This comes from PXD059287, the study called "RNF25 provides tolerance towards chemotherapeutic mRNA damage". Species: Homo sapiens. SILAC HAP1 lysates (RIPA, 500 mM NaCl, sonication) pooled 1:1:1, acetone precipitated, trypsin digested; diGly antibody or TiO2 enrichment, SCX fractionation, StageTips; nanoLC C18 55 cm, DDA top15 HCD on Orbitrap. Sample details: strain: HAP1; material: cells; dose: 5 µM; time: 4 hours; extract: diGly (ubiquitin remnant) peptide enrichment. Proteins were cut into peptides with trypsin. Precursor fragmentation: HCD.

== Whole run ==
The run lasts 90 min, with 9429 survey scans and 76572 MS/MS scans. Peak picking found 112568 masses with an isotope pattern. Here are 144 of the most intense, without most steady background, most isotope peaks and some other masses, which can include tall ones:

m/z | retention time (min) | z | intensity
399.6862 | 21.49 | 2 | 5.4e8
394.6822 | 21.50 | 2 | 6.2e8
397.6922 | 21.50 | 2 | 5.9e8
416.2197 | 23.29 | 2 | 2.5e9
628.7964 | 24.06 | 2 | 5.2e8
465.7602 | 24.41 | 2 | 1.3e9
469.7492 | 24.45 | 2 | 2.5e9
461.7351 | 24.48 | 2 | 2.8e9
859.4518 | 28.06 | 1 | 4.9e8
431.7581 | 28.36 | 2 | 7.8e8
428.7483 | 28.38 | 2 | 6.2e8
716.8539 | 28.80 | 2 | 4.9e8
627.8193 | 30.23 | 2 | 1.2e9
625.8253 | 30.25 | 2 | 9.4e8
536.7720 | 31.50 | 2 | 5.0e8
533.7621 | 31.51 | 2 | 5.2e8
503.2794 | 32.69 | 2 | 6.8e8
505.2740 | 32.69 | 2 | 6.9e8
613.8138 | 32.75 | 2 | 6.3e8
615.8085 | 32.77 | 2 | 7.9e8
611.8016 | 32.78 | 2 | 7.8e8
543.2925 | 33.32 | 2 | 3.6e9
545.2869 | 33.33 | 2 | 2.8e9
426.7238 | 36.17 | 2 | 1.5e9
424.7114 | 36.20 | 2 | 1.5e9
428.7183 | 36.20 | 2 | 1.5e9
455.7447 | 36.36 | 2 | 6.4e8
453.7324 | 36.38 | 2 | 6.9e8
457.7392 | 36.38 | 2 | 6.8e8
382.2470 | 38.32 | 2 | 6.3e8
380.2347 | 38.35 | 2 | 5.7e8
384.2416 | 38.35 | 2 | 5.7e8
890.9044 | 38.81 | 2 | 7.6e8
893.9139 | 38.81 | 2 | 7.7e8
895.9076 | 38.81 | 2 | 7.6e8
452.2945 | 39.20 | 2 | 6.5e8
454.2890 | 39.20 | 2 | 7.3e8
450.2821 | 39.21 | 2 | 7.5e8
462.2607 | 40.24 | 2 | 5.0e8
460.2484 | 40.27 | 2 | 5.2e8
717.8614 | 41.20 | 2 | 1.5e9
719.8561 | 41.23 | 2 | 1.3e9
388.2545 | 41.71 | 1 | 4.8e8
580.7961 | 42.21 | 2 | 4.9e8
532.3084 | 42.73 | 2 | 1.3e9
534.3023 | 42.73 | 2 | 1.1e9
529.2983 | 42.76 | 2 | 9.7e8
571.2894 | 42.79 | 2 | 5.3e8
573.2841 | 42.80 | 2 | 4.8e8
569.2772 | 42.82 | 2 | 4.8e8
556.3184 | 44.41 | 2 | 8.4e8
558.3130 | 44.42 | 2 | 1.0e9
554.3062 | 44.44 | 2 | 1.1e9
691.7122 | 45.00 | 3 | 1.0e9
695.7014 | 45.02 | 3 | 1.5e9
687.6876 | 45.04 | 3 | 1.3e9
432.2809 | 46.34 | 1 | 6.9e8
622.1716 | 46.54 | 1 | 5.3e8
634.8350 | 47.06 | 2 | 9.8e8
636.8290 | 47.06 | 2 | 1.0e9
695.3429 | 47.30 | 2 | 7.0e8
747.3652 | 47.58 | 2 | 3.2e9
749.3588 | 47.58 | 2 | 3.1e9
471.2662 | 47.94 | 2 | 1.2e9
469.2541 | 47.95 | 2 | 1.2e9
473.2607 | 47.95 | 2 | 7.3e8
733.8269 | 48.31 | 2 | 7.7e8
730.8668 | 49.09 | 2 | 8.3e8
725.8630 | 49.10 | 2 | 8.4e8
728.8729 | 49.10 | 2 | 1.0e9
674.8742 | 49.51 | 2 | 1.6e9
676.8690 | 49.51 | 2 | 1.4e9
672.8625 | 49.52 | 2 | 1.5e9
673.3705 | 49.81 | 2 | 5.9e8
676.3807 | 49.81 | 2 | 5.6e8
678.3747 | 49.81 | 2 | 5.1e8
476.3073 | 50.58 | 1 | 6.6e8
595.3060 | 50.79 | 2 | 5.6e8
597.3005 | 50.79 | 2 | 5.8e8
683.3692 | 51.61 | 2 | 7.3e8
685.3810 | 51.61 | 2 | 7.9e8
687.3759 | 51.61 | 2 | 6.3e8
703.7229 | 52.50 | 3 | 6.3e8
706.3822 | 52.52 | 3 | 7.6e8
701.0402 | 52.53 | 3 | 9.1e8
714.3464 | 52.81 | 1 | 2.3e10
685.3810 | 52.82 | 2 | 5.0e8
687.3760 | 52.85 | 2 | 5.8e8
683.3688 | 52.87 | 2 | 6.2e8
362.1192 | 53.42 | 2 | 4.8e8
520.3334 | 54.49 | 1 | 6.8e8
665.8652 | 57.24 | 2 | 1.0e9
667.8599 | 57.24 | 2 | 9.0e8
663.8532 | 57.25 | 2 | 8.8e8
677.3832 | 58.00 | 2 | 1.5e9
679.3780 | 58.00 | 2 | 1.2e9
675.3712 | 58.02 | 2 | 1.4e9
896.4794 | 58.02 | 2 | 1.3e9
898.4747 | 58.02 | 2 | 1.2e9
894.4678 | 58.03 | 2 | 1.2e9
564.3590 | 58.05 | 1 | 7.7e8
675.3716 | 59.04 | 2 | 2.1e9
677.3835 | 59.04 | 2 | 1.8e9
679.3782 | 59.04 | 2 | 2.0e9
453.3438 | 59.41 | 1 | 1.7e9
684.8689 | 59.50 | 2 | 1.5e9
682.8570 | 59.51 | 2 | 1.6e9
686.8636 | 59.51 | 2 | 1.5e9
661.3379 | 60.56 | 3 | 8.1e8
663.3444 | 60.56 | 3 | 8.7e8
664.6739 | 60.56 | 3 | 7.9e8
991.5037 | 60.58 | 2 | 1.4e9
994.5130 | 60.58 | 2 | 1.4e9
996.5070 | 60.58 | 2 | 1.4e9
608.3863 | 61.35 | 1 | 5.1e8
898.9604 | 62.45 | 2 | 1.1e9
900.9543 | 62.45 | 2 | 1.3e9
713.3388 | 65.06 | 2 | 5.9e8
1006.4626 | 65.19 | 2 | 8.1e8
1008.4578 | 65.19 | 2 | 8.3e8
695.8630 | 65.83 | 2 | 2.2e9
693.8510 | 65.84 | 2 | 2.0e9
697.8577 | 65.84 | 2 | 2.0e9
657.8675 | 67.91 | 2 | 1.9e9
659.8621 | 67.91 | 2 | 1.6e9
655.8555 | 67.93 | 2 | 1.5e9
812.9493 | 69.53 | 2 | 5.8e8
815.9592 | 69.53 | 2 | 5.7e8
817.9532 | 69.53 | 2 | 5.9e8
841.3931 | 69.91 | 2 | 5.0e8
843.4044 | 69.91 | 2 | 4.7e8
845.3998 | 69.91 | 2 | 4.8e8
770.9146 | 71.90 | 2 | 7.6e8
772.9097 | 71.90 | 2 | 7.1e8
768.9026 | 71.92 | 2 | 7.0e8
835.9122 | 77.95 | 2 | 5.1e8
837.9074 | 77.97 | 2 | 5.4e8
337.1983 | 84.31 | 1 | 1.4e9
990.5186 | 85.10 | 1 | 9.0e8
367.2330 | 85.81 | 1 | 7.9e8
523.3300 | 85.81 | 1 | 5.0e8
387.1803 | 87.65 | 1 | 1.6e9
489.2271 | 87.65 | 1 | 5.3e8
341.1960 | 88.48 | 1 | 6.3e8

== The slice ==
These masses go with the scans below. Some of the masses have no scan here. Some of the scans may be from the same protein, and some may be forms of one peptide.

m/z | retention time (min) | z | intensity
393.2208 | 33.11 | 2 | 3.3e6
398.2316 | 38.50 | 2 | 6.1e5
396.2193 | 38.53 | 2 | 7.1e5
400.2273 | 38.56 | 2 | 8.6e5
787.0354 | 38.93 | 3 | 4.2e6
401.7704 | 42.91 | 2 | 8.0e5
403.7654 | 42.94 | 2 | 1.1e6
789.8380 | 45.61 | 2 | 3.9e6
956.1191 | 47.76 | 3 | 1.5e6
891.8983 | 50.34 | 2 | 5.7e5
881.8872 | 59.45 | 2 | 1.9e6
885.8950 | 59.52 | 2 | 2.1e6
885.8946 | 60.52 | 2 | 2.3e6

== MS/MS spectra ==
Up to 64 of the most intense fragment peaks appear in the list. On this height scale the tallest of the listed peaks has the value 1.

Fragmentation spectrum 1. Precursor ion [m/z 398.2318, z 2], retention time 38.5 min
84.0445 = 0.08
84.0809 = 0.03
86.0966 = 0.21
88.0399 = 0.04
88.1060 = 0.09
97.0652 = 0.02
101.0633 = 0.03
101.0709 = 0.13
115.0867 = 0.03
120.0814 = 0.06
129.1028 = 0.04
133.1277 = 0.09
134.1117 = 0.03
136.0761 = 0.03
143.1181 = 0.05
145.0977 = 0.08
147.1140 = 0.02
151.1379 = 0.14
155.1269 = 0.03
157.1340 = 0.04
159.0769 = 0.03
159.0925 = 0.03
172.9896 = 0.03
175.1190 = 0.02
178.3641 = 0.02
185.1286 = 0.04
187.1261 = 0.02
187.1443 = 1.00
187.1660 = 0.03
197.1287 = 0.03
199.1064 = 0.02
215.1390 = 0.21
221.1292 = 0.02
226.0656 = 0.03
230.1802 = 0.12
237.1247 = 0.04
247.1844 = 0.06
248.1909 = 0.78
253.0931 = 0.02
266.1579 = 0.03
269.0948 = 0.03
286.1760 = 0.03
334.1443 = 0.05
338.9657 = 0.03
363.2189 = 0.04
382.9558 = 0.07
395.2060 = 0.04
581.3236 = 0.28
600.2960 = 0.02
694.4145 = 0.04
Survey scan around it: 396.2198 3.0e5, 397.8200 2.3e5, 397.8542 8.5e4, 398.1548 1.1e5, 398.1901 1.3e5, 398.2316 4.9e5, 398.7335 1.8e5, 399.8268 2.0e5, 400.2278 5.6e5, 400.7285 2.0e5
Proposed peptide: TLAFDPK[Label:2H(4)] - 0.99
Source protein: Bifunctional heparan sulfate N-deacetylase/N-sulfotransferase 1 (NDST1, P52848)
Fragment assignments: 86.10 is immonium L/I; 88.04 is immonium D; 120.08 is immonium F; 133.13 is y1-H2O+; 134.11 is y1-NH3+; 151.14 is y1+; 157.13 is internal-LA-CO; 185.13 is internal-LA; 187.14 is a2+; 197.13 is b2-H2O+; 215.14 is b2+; 230.18 is y2-H2O+; 248.19 is y2+; 286.18 is b3+; 363.22 is y3+; 581.32 is y5+; 694.41 is y6+

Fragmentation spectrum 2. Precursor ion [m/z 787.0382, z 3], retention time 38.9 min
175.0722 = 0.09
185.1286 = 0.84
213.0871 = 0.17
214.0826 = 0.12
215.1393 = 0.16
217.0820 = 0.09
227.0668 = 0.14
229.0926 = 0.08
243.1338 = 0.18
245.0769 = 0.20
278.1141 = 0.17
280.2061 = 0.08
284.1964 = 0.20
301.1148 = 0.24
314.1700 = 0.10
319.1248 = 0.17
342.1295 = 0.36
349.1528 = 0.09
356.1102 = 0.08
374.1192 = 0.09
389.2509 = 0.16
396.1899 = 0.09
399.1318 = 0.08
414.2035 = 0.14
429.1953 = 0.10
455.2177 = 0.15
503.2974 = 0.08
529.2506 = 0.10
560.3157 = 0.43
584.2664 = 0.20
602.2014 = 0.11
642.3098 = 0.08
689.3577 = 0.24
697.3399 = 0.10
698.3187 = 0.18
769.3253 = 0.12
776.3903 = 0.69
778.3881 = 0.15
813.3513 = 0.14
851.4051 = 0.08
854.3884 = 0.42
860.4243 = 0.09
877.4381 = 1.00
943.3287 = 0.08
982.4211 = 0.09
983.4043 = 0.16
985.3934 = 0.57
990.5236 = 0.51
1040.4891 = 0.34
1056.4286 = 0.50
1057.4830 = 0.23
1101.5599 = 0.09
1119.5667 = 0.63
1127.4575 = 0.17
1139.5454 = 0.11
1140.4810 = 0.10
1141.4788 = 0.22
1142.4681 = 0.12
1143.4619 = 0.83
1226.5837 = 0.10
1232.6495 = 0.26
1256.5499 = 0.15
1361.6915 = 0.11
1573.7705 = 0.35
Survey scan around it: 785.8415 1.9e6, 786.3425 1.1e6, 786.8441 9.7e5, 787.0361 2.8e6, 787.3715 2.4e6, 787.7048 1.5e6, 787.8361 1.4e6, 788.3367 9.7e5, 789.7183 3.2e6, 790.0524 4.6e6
Proposed peptide: AIEDEGGNPDEIEITSEGNK[GG]K - 0.99
Source protein: Scaffold attachment factor B1 (SAFB, Q15424)
Fragment assignments: 185.13 is b2+; 213.09 is internal-PD; 215.14 is internal-IT; 217.08 is internal-SE; 227.07 is internal-ED-H2O; 229.09 is internal-GGN; 243.13 is internal-IE; 245.08 is internal-ED; 301.11 is internal-EGN; 314.17 is b3+; 342.13 is internal-PDE; 356.11 is internal-EDE-H2O; 374.12 is internal-EDE; 389.25 is y2+; 429.20 is b4+; 503.30 is y3+; 560.32 is y4+; 689.36 is y5+; 697.34 is internal-PDEIEI; 776.39 is y6+; 778.39 is y13-H2O++; 877.44 is y7+; 990.52 is y8+; 1101.56 is y9-H2O+; 1119.57 is y9+; 1127.46 is b11+; 1232.65 is y10+; 1361.69 is y11+; 1573.77 is y13+

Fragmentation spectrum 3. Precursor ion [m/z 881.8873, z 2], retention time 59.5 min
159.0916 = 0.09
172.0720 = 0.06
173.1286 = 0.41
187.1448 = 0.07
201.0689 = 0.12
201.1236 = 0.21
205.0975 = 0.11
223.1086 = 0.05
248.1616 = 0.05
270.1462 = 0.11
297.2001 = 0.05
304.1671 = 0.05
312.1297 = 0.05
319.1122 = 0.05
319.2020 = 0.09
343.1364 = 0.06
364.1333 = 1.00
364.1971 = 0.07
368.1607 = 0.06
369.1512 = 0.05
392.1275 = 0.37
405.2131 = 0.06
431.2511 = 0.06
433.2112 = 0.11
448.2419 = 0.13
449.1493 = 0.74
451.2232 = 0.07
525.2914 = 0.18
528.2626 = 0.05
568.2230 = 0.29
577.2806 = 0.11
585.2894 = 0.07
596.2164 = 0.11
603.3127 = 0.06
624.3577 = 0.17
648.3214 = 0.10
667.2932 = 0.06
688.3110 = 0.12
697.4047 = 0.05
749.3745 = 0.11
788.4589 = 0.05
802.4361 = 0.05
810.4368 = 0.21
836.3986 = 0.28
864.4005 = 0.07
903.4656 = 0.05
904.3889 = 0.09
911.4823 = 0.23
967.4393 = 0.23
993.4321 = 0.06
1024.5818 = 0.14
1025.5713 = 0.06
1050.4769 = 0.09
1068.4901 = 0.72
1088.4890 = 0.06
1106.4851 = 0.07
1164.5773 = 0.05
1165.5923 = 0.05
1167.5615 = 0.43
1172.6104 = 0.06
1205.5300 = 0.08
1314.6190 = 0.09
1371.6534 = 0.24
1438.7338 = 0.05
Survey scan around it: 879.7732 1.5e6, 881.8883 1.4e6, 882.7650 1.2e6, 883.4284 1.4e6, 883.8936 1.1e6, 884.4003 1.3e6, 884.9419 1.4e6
Proposed peptide: C[+125.0477]YGFVTMSTAEEATK - 0.90
Source protein: Scaffold attachment factor B1 (SAFB, Q15424)
Fragment assignments: 173.13 is internal-VT-CO; 201.07 is a1+; 201.12 is internal-VT; 205.10 is internal-GF; 248.16 is y2+; 304.17 is internal-GFV; 319.20 is y3+; 364.13 is a2+; 368.16 is internal-YGF; 392.13 is b2+; 405.21 is internal-GFVT; 448.24 is y4+; 449.15 is b3+; 568.22 is a4+; 577.28 is y5+; 596.22 is b4+; 648.32 is y6+; 749.37 is y7+; 836.40 is y8+; 967.44 is y9+; 1050.48 is y10-H2O+; 1068.49 is y10+; 1167.56 is y11+; 1314.62 is y12+; 1371.65 is y13+

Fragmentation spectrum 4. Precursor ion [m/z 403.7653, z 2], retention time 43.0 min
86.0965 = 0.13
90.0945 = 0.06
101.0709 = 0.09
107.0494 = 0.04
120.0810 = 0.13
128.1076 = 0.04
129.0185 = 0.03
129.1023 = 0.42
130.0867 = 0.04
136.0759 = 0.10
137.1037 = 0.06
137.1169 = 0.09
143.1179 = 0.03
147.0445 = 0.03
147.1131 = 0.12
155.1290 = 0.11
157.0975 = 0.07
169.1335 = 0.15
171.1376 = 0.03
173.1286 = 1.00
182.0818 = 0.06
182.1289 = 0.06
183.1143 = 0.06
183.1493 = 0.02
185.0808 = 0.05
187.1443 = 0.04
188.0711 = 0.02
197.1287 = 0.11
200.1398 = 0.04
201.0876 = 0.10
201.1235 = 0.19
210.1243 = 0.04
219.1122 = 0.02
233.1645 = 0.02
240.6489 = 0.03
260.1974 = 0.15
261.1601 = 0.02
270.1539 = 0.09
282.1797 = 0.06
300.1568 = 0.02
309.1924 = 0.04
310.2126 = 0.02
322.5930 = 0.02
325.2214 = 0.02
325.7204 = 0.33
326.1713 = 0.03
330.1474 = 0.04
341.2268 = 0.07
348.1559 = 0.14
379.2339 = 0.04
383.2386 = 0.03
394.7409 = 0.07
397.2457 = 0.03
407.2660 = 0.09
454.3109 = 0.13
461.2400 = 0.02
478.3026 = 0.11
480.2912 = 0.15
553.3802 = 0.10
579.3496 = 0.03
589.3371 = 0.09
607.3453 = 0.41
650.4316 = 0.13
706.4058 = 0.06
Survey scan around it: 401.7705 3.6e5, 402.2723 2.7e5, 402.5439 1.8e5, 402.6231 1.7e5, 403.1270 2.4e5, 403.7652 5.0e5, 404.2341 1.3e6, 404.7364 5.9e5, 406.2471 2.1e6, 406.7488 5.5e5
Proposed peptide: GVPVISVK[Label:13C(6)15N(2)] - 0.99
Source protein: Scaffold attachment factor B1 (SAFB, Q15424)
Fragment assignments: 86.10 is immonium L/I; 129.10 is a2+; 137.12 is y1-H2O+; 155.13 is y1+; 157.10 is b2+; 310.21 is internal-PVI; 325.72 is y6++; 341.23 is y3+; 397.25 is internal-PVIS; 454.31 is y4+; 553.38 is y5+; 650.43 is y6+

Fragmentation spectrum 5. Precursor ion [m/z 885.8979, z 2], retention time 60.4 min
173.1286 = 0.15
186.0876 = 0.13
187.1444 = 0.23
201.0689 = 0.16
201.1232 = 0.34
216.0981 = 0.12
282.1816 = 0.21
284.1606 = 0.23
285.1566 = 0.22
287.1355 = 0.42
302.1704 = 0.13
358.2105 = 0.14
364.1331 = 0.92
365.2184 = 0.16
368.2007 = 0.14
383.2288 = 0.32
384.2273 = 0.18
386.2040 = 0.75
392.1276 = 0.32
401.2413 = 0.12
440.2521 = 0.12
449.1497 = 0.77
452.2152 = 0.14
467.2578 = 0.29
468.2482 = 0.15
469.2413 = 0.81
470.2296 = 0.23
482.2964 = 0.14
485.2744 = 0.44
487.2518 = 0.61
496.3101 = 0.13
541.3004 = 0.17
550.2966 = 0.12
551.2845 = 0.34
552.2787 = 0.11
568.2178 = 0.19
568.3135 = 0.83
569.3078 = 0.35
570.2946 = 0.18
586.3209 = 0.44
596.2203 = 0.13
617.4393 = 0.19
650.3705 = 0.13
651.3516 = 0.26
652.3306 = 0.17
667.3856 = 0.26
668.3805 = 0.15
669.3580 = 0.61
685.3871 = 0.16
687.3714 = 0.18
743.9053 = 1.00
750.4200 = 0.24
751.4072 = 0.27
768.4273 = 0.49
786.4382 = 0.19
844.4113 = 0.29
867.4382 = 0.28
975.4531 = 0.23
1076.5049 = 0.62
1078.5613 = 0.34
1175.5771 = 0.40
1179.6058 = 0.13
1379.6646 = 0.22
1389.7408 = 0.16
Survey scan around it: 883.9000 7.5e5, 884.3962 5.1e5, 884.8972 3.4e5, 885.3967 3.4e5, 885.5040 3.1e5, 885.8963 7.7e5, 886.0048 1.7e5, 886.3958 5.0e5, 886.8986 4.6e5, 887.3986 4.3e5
Compared with scan 3, the neutral mass is about 8.02 Da heavier. Recurring here: scan 3's b2+, b3+ and b4+. Shifted by that mass: that scan's y8+ to 844.41, y9+ to 975.45, y10+ to 1076.50, y11+ to 1175.58, y13+ to 1379.66.
Proposed peptide: C[+125.0477]YGFVTMSTAEEATK[+8.0142] - 0.75
Source protein: Scaffold attachment factor B1 (SAFB, Q15424), if the peptide is right
Fragment assignments: 201.07 is a1+; 364.13 is a2+; 392.13 is b2+; 449.15 is b3+; 596.22 is b4+; 844.41 is y8+; 975.45 is y9+; 1076.50 is y10+; 1175.58 is y11+; 1379.66 is y13+

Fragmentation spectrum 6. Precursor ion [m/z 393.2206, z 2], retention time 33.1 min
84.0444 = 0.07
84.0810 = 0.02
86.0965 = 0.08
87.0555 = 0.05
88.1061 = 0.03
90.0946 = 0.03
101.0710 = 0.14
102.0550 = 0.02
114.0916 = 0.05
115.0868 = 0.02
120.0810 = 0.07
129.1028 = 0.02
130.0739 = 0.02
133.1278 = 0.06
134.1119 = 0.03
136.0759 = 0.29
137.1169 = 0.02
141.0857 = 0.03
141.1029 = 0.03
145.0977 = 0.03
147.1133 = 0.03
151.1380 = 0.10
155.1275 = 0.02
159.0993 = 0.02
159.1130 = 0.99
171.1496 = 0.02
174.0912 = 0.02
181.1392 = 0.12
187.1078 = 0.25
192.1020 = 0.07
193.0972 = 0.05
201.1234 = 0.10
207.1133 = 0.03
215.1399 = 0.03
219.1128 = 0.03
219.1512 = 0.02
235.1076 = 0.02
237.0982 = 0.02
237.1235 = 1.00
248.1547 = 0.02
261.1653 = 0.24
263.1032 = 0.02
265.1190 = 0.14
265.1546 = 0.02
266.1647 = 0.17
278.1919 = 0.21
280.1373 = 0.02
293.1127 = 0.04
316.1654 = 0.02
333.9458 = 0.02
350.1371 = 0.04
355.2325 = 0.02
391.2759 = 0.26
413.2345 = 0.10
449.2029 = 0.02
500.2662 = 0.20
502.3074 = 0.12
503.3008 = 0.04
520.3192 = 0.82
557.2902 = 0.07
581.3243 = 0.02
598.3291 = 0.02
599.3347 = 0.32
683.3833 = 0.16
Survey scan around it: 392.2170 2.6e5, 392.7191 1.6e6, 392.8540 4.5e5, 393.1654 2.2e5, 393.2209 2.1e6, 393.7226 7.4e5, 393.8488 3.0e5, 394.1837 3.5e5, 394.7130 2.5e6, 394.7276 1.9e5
Proposed peptide: SVVSFDK[Label:2H(4)] - 0.99
Source protein: Scaffold attachment factor B1 (SAFB, Q15424)
Fragment assignments: 120.08 is immonium F; 133.13 is y1-H2O+; 134.11 is y1-NH3+; 151.14 is y1+; 159.11 is a2+; 187.11 is b2+; 248.15 is y2-H2O+; 266.16 is y2+; 350.14 is internal-SFD; 413.23 is y3+; 449.20 is internal-VSFD; 500.27 is y4+; 581.32 is y5-H2O+; 599.33 is y5+

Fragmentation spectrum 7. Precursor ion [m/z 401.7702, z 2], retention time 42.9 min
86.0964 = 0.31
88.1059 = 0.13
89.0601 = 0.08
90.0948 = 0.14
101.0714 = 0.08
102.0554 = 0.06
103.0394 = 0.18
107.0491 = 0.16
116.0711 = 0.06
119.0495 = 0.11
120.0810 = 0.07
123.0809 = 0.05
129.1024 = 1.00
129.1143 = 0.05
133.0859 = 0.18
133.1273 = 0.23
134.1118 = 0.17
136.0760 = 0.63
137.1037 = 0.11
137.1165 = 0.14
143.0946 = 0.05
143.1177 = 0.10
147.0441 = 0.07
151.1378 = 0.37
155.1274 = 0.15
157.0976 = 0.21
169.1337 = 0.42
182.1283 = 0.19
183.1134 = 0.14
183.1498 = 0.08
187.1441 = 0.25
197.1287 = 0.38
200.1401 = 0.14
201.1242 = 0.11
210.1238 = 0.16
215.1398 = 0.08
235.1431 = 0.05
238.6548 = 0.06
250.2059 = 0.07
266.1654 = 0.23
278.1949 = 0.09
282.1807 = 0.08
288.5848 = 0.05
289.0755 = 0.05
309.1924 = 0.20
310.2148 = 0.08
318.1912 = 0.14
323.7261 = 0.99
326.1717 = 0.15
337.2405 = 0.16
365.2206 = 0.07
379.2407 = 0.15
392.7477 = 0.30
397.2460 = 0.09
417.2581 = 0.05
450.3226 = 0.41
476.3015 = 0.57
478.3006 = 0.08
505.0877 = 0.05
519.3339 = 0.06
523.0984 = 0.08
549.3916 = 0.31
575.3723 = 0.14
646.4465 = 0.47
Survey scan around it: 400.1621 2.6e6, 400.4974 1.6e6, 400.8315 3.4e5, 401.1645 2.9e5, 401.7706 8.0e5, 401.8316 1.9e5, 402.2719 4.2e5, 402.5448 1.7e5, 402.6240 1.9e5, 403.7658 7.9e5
Against scan 4, this peptide measures about 3.99 Da lighter. Shared peaks include that scan's b2+. Moved by the same mass: that scan's y1+ to 151.14, y3+ to 337.24, y4+ to 450.32, y5+ to 549.39, y6+ to 646.45.
Proposed peptide: GVPVISVK[Label:2H(4)] - 0.99
Source protein: Scaffold attachment factor B1 (SAFB, Q15424)
Fragment assignments: 86.10 is immonium L/I; 129.10 is a2+; 133.13 is y1-H2O+; 134.11 is y1-NH3+; 151.14 is y1+; 157.10 is b2+; 250.21 is y2+; 310.21 is internal-PVI; 323.73 is y6++; 337.24 is y3+; 397.25 is internal-PVIS; 450.32 is y4+; 549.39 is y5+; 646.45 is y6+

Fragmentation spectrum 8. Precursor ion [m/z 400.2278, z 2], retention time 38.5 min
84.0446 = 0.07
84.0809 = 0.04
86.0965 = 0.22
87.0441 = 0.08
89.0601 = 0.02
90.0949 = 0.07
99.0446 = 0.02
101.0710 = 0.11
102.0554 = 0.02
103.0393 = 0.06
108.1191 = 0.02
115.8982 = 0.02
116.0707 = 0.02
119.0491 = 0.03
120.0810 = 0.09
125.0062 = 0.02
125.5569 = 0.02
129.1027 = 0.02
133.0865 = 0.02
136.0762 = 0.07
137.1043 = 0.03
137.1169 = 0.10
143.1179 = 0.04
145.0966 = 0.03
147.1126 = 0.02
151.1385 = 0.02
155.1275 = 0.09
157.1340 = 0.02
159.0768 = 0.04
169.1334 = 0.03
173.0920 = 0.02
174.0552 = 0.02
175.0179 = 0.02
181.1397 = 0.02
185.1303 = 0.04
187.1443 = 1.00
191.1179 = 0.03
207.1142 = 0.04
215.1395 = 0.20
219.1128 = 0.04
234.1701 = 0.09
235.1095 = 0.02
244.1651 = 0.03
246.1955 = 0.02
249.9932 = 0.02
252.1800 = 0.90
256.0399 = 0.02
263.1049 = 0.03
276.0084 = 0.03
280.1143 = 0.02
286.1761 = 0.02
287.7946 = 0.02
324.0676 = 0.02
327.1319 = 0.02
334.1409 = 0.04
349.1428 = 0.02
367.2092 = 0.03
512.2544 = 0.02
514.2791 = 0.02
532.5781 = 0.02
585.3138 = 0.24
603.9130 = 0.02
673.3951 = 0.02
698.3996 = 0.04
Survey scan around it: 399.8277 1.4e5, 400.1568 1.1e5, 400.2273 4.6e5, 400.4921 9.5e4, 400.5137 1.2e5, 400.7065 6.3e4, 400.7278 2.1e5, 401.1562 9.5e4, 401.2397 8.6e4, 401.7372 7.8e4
Against scan 1, the neutral mass is about 3.99 Da heavier. Shared peaks include scan 1's b2+ and b3+. Moved by the same mass: that scan's y1+ to 155.13, y2+ to 252.18, y3+ to 367.21, y5+ to 585.31, y6+ to 698.40.
Proposed peptide: TLAFDPK[Label:13C(6)15N(2)] - 0.99
Source protein: Bifunctional heparan sulfate N-deacetylase/N-sulfotransferase 1 (NDST1, P52848)
Fragment assignments: 86.10 is immonium L/I; 120.08 is immonium F; 137.12 is y1-H2O+; 155.13 is y1+; 157.13 is internal-LA-CO; 185.13 is internal-LA; 187.14 is a2+; 191.12 is internal-AF-CO; 215.14 is b2+; 219.11 is internal-AF; 234.17 is y2-H2O+; 235.11 is internal-FD-CO; 252.18 is y2+; 263.10 is internal-FD; 286.18 is b3+; 334.14 is internal-AFD; 367.21 is y3+; 514.28 is y4+; 585.31 is y5+; 698.40 is y6+

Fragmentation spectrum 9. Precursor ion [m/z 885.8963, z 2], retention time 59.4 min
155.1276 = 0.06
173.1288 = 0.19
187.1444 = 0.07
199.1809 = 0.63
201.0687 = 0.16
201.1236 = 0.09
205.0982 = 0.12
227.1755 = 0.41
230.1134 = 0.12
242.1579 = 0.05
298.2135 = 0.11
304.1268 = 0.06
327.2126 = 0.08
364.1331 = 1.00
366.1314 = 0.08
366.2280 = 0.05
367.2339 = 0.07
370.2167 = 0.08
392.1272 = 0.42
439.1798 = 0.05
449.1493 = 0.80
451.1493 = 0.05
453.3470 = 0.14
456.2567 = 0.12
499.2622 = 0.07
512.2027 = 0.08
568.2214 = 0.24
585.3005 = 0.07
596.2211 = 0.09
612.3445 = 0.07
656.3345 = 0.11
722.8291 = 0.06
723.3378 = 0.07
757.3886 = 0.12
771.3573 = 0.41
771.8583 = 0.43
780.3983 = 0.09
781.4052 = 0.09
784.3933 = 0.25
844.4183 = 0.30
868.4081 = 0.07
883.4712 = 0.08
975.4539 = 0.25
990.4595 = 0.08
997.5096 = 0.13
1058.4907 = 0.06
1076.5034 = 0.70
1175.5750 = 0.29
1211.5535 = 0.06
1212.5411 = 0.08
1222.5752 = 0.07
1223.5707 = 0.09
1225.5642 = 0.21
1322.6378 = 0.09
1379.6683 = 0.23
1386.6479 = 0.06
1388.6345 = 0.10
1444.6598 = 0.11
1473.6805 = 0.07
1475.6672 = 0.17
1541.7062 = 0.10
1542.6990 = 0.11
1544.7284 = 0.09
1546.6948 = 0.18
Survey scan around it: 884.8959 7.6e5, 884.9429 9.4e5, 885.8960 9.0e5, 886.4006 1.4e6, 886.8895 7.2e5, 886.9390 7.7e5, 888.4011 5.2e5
Relative to scan 3, this peptide measures about 8.02 Da heavier. Recurring here: scan 3's b2+, b3+ and b4+. Shifted by that mass: scan 3's y3+ to 327.21, y4+ to 456.26, y5+ to 585.30, y6+ to 656.33, y7+ to 757.39.
Proposed peptide: C[+125.0477]YGFVTMSTAEEATK[+8.0142] - 0.90
Source protein: Scaffold attachment factor B1 (SAFB, Q15424)
Fragment assignments: 155.13 is y1+; 173.13 is internal-VT-CO; 201.07 is a1+; 201.12 is internal-VT; 205.10 is internal-GF; 327.21 is y3+; 364.13 is a2+; 392.13 is b2+; 449.15 is b3+; 456.26 is y4+; 568.22 is a4+; 585.30 is y5+; 596.22 is b4+; 656.33 is y6+; 757.39 is y7+; 771.86 is y14++; 844.42 is y8+; 975.45 is y9+; 1058.49 is y10-H2O+; 1076.50 is y10+; 1175.58 is y11+; 1322.64 is y12+; 1379.67 is y13+; 1542.70 is y14+

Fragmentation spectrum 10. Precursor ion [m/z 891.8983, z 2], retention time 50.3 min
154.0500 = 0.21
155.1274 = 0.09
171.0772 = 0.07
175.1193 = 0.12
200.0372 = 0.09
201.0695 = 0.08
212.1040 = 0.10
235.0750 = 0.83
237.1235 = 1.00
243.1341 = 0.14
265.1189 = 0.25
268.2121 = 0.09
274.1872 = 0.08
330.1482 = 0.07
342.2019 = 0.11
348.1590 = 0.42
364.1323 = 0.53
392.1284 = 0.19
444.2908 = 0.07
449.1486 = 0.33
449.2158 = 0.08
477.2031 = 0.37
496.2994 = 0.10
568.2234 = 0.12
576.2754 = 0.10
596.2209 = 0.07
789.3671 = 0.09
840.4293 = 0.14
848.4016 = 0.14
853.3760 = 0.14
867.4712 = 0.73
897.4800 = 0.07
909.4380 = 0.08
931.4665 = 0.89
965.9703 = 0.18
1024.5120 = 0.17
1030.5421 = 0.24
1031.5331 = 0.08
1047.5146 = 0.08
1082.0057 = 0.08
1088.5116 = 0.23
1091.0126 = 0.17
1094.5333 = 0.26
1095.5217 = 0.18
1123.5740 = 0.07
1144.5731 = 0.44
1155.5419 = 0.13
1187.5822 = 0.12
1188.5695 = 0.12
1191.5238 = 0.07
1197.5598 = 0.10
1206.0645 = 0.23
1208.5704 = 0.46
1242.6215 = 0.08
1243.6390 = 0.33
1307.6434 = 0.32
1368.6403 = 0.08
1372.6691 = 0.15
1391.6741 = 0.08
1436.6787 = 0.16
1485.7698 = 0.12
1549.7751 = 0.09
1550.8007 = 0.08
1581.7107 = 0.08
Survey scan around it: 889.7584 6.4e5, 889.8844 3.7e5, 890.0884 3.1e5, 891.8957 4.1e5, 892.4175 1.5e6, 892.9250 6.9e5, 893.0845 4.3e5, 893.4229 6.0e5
Relative to scan 3, the neutral mass is about 20.02 Da heavier. Recurring here: that scan's b2+, b3+ and b4+. Shifted by that mass: scan 3's y10+ to 1088.51, y11+ to 1187.58, y13+ to 1391.67.
Proposed peptide: C[+125.0477]YGFVTM[+15.9949]STAEEATK[+4.0251] - 0.65
Source protein: Scaffold attachment factor B1 (SAFB, Q15424), if the peptide is right
Fragment assignments: 201.07 is a1+; 364.13 is a2+; 392.13 is b2+; 449.15 is b3+; 568.22 is a4+; 596.22 is b4+; 840.43 is y8+; 1024.51 is y10-CH4SO+; 1088.51 is y10+; 1187.58 is y11+; 1391.67 is y13+

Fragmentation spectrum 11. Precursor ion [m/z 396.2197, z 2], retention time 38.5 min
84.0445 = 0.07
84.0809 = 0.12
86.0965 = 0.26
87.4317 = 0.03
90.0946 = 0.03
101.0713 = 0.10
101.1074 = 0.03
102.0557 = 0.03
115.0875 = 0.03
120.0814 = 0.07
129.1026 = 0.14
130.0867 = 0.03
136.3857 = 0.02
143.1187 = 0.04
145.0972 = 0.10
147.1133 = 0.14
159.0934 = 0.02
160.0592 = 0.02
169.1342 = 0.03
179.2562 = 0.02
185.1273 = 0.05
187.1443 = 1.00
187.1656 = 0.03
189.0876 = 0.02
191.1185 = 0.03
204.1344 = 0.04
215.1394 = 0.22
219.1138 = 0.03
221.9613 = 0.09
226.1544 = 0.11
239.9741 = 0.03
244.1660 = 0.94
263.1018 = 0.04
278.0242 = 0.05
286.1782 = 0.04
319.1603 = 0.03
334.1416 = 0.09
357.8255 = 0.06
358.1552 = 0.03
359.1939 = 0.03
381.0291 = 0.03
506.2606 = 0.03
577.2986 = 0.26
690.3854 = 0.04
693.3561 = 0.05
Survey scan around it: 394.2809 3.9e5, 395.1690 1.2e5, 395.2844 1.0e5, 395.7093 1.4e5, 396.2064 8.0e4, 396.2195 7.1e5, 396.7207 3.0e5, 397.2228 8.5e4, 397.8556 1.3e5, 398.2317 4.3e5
Relative to scan 1, this peptide measures about 4.02 Da lighter. Recurring here: scan 1's b2+ and b3+. Shifted by that mass: that scan's y1+ to 147.11, y2+ to 244.17, y3+ to 359.19, y5+ to 577.30, y6+ to 690.39.
Proposed peptide: TLAFDPK - 0.99
Source protein: Bifunctional heparan sulfate N-deacetylase/N-sulfotransferase 1 (NDST1, P52848)
Fragment assignments: 84.08 is immonium K-NH3; 86.10 is immonium L/I; 101.11 is immonium K; 120.08 is immonium F; 129.10 is y1-H2O+; 130.09 is y1-NH3+; 147.11 is y1+; 185.13 is internal-LA; 187.14 is a2+; 191.12 is internal-AF-CO; 215.14 is b2+; 219.11 is internal-AF; 226.15 is y2-H2O+; 244.17 is y2+; 263.10 is internal-FD; 286.18 is b3+; 334.14 is internal-AFD; 359.19 is y3+; 506.26 is y4+; 577.30 is y5+; 690.39 is y6+

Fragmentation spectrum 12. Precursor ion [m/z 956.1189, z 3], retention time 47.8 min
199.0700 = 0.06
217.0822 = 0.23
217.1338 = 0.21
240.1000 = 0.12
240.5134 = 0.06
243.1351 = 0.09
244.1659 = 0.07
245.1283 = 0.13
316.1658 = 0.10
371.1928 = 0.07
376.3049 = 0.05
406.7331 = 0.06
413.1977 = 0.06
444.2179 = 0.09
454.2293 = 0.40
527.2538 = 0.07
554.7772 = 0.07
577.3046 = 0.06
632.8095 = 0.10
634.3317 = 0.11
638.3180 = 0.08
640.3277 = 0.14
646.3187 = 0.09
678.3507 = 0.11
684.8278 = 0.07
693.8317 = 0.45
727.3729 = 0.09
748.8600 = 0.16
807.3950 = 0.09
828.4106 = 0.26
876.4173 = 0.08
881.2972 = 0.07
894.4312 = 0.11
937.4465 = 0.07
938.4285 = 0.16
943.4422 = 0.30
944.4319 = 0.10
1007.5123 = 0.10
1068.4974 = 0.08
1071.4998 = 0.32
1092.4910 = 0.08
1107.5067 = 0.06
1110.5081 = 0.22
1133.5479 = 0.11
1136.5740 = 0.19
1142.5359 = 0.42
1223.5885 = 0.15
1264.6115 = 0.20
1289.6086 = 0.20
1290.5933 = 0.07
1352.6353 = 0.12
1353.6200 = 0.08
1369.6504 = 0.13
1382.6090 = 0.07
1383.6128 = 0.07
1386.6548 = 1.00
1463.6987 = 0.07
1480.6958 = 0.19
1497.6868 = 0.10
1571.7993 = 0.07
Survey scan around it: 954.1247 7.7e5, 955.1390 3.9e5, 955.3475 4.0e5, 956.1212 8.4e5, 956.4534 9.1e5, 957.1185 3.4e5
Proposed peptide: SEPVK[Label:13C(6)15N(2)]EESSELEQPFAQDTSSVGPDR[Label:13C(6)15N(4)] - 0.99
Source protein: Scaffold attachment factor B1 (SAFB, Q15424) (or a close relative)
Fragment assignments: 199.07 is b2-H2O+; 217.08 is b2+; 217.13 is internal-PF-CO; 243.14 is internal-EL; 245.13 is internal-PF; 316.17 is internal-PFA; 371.19 is internal-LEQ; 454.23 is y4+; 527.25 is y10-H2O++; 640.33 is y6+; 678.35 is b6+; 684.83 is y13-H2O++; 693.83 is y13++; 748.86 is y14-H2O++; 807.40 is b7+; 828.41 is y8+; 876.42 is b8-H2O+; 894.43 is b8+; 943.44 is y9+; 1071.50 is y10+; 1092.49 is b10-H2O+; 1110.51 is b10+; 1142.54 is y11+; 1223.59 is b11+; 1289.61 is y12+; 1352.64 is b12+; 1386.65 is y13+; 1480.70 is b13+; 1497.69 is y14-NH3+

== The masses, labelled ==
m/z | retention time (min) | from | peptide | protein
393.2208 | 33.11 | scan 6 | SVVSFDK[Label:2H(4)] | SAFB
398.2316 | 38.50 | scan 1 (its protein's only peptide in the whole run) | TLAFDPK[Label:2H(4)] | NDST1 (rests on one peptide)
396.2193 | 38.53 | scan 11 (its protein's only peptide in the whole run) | TLAFDPK | NDST1 (rests on one peptide)
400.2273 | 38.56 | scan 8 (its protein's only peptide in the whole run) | TLAFDPK[Label:13C(6)15N(2)] | NDST1 (rests on one peptide)
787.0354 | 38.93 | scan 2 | AIEDEGGNPDEIEITSEGNK[GG]K | SAFB
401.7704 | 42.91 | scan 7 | GVPVISVK[Label:2H(4)] | SAFB
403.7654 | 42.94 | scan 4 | GVPVISVK[Label:13C(6)15N(2)] | SAFB
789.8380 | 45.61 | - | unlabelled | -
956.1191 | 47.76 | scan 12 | SEPVK[Label:13C(6)15N(2)]EESSELEQPFAQDTSSVGPDR[Label:13C(6)15N(4)] | SAFB (or a close relative)
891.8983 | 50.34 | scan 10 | C[+125.0477]YGFVTM[+15.9949]STAEEATK[+4.0251] (uncertain) | SAFB, if the peptide is right
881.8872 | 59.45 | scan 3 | C[+125.0477]YGFVTMSTAEEATK | SAFB
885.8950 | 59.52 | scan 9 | C[+125.0477]YGFVTMSTAEEATK[+8.0142] | SAFB
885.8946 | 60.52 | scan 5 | C[+125.0477]YGFVTMSTAEEATK[+8.0142] (uncertain) | SAFB, if the peptide is right

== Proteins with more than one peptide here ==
- Scans 2, 3, 4, 6, 7, 9 and 12: 5 peptides of Scaffold attachment factor B1 (SAFB, Q15424). These scans cover residues 64-84, 227-252, 448-462, 571-578 and 601-607 of its 915 residues. 1 of the peptides could also come from a close relative. Scans 5 and 10 may belong here too.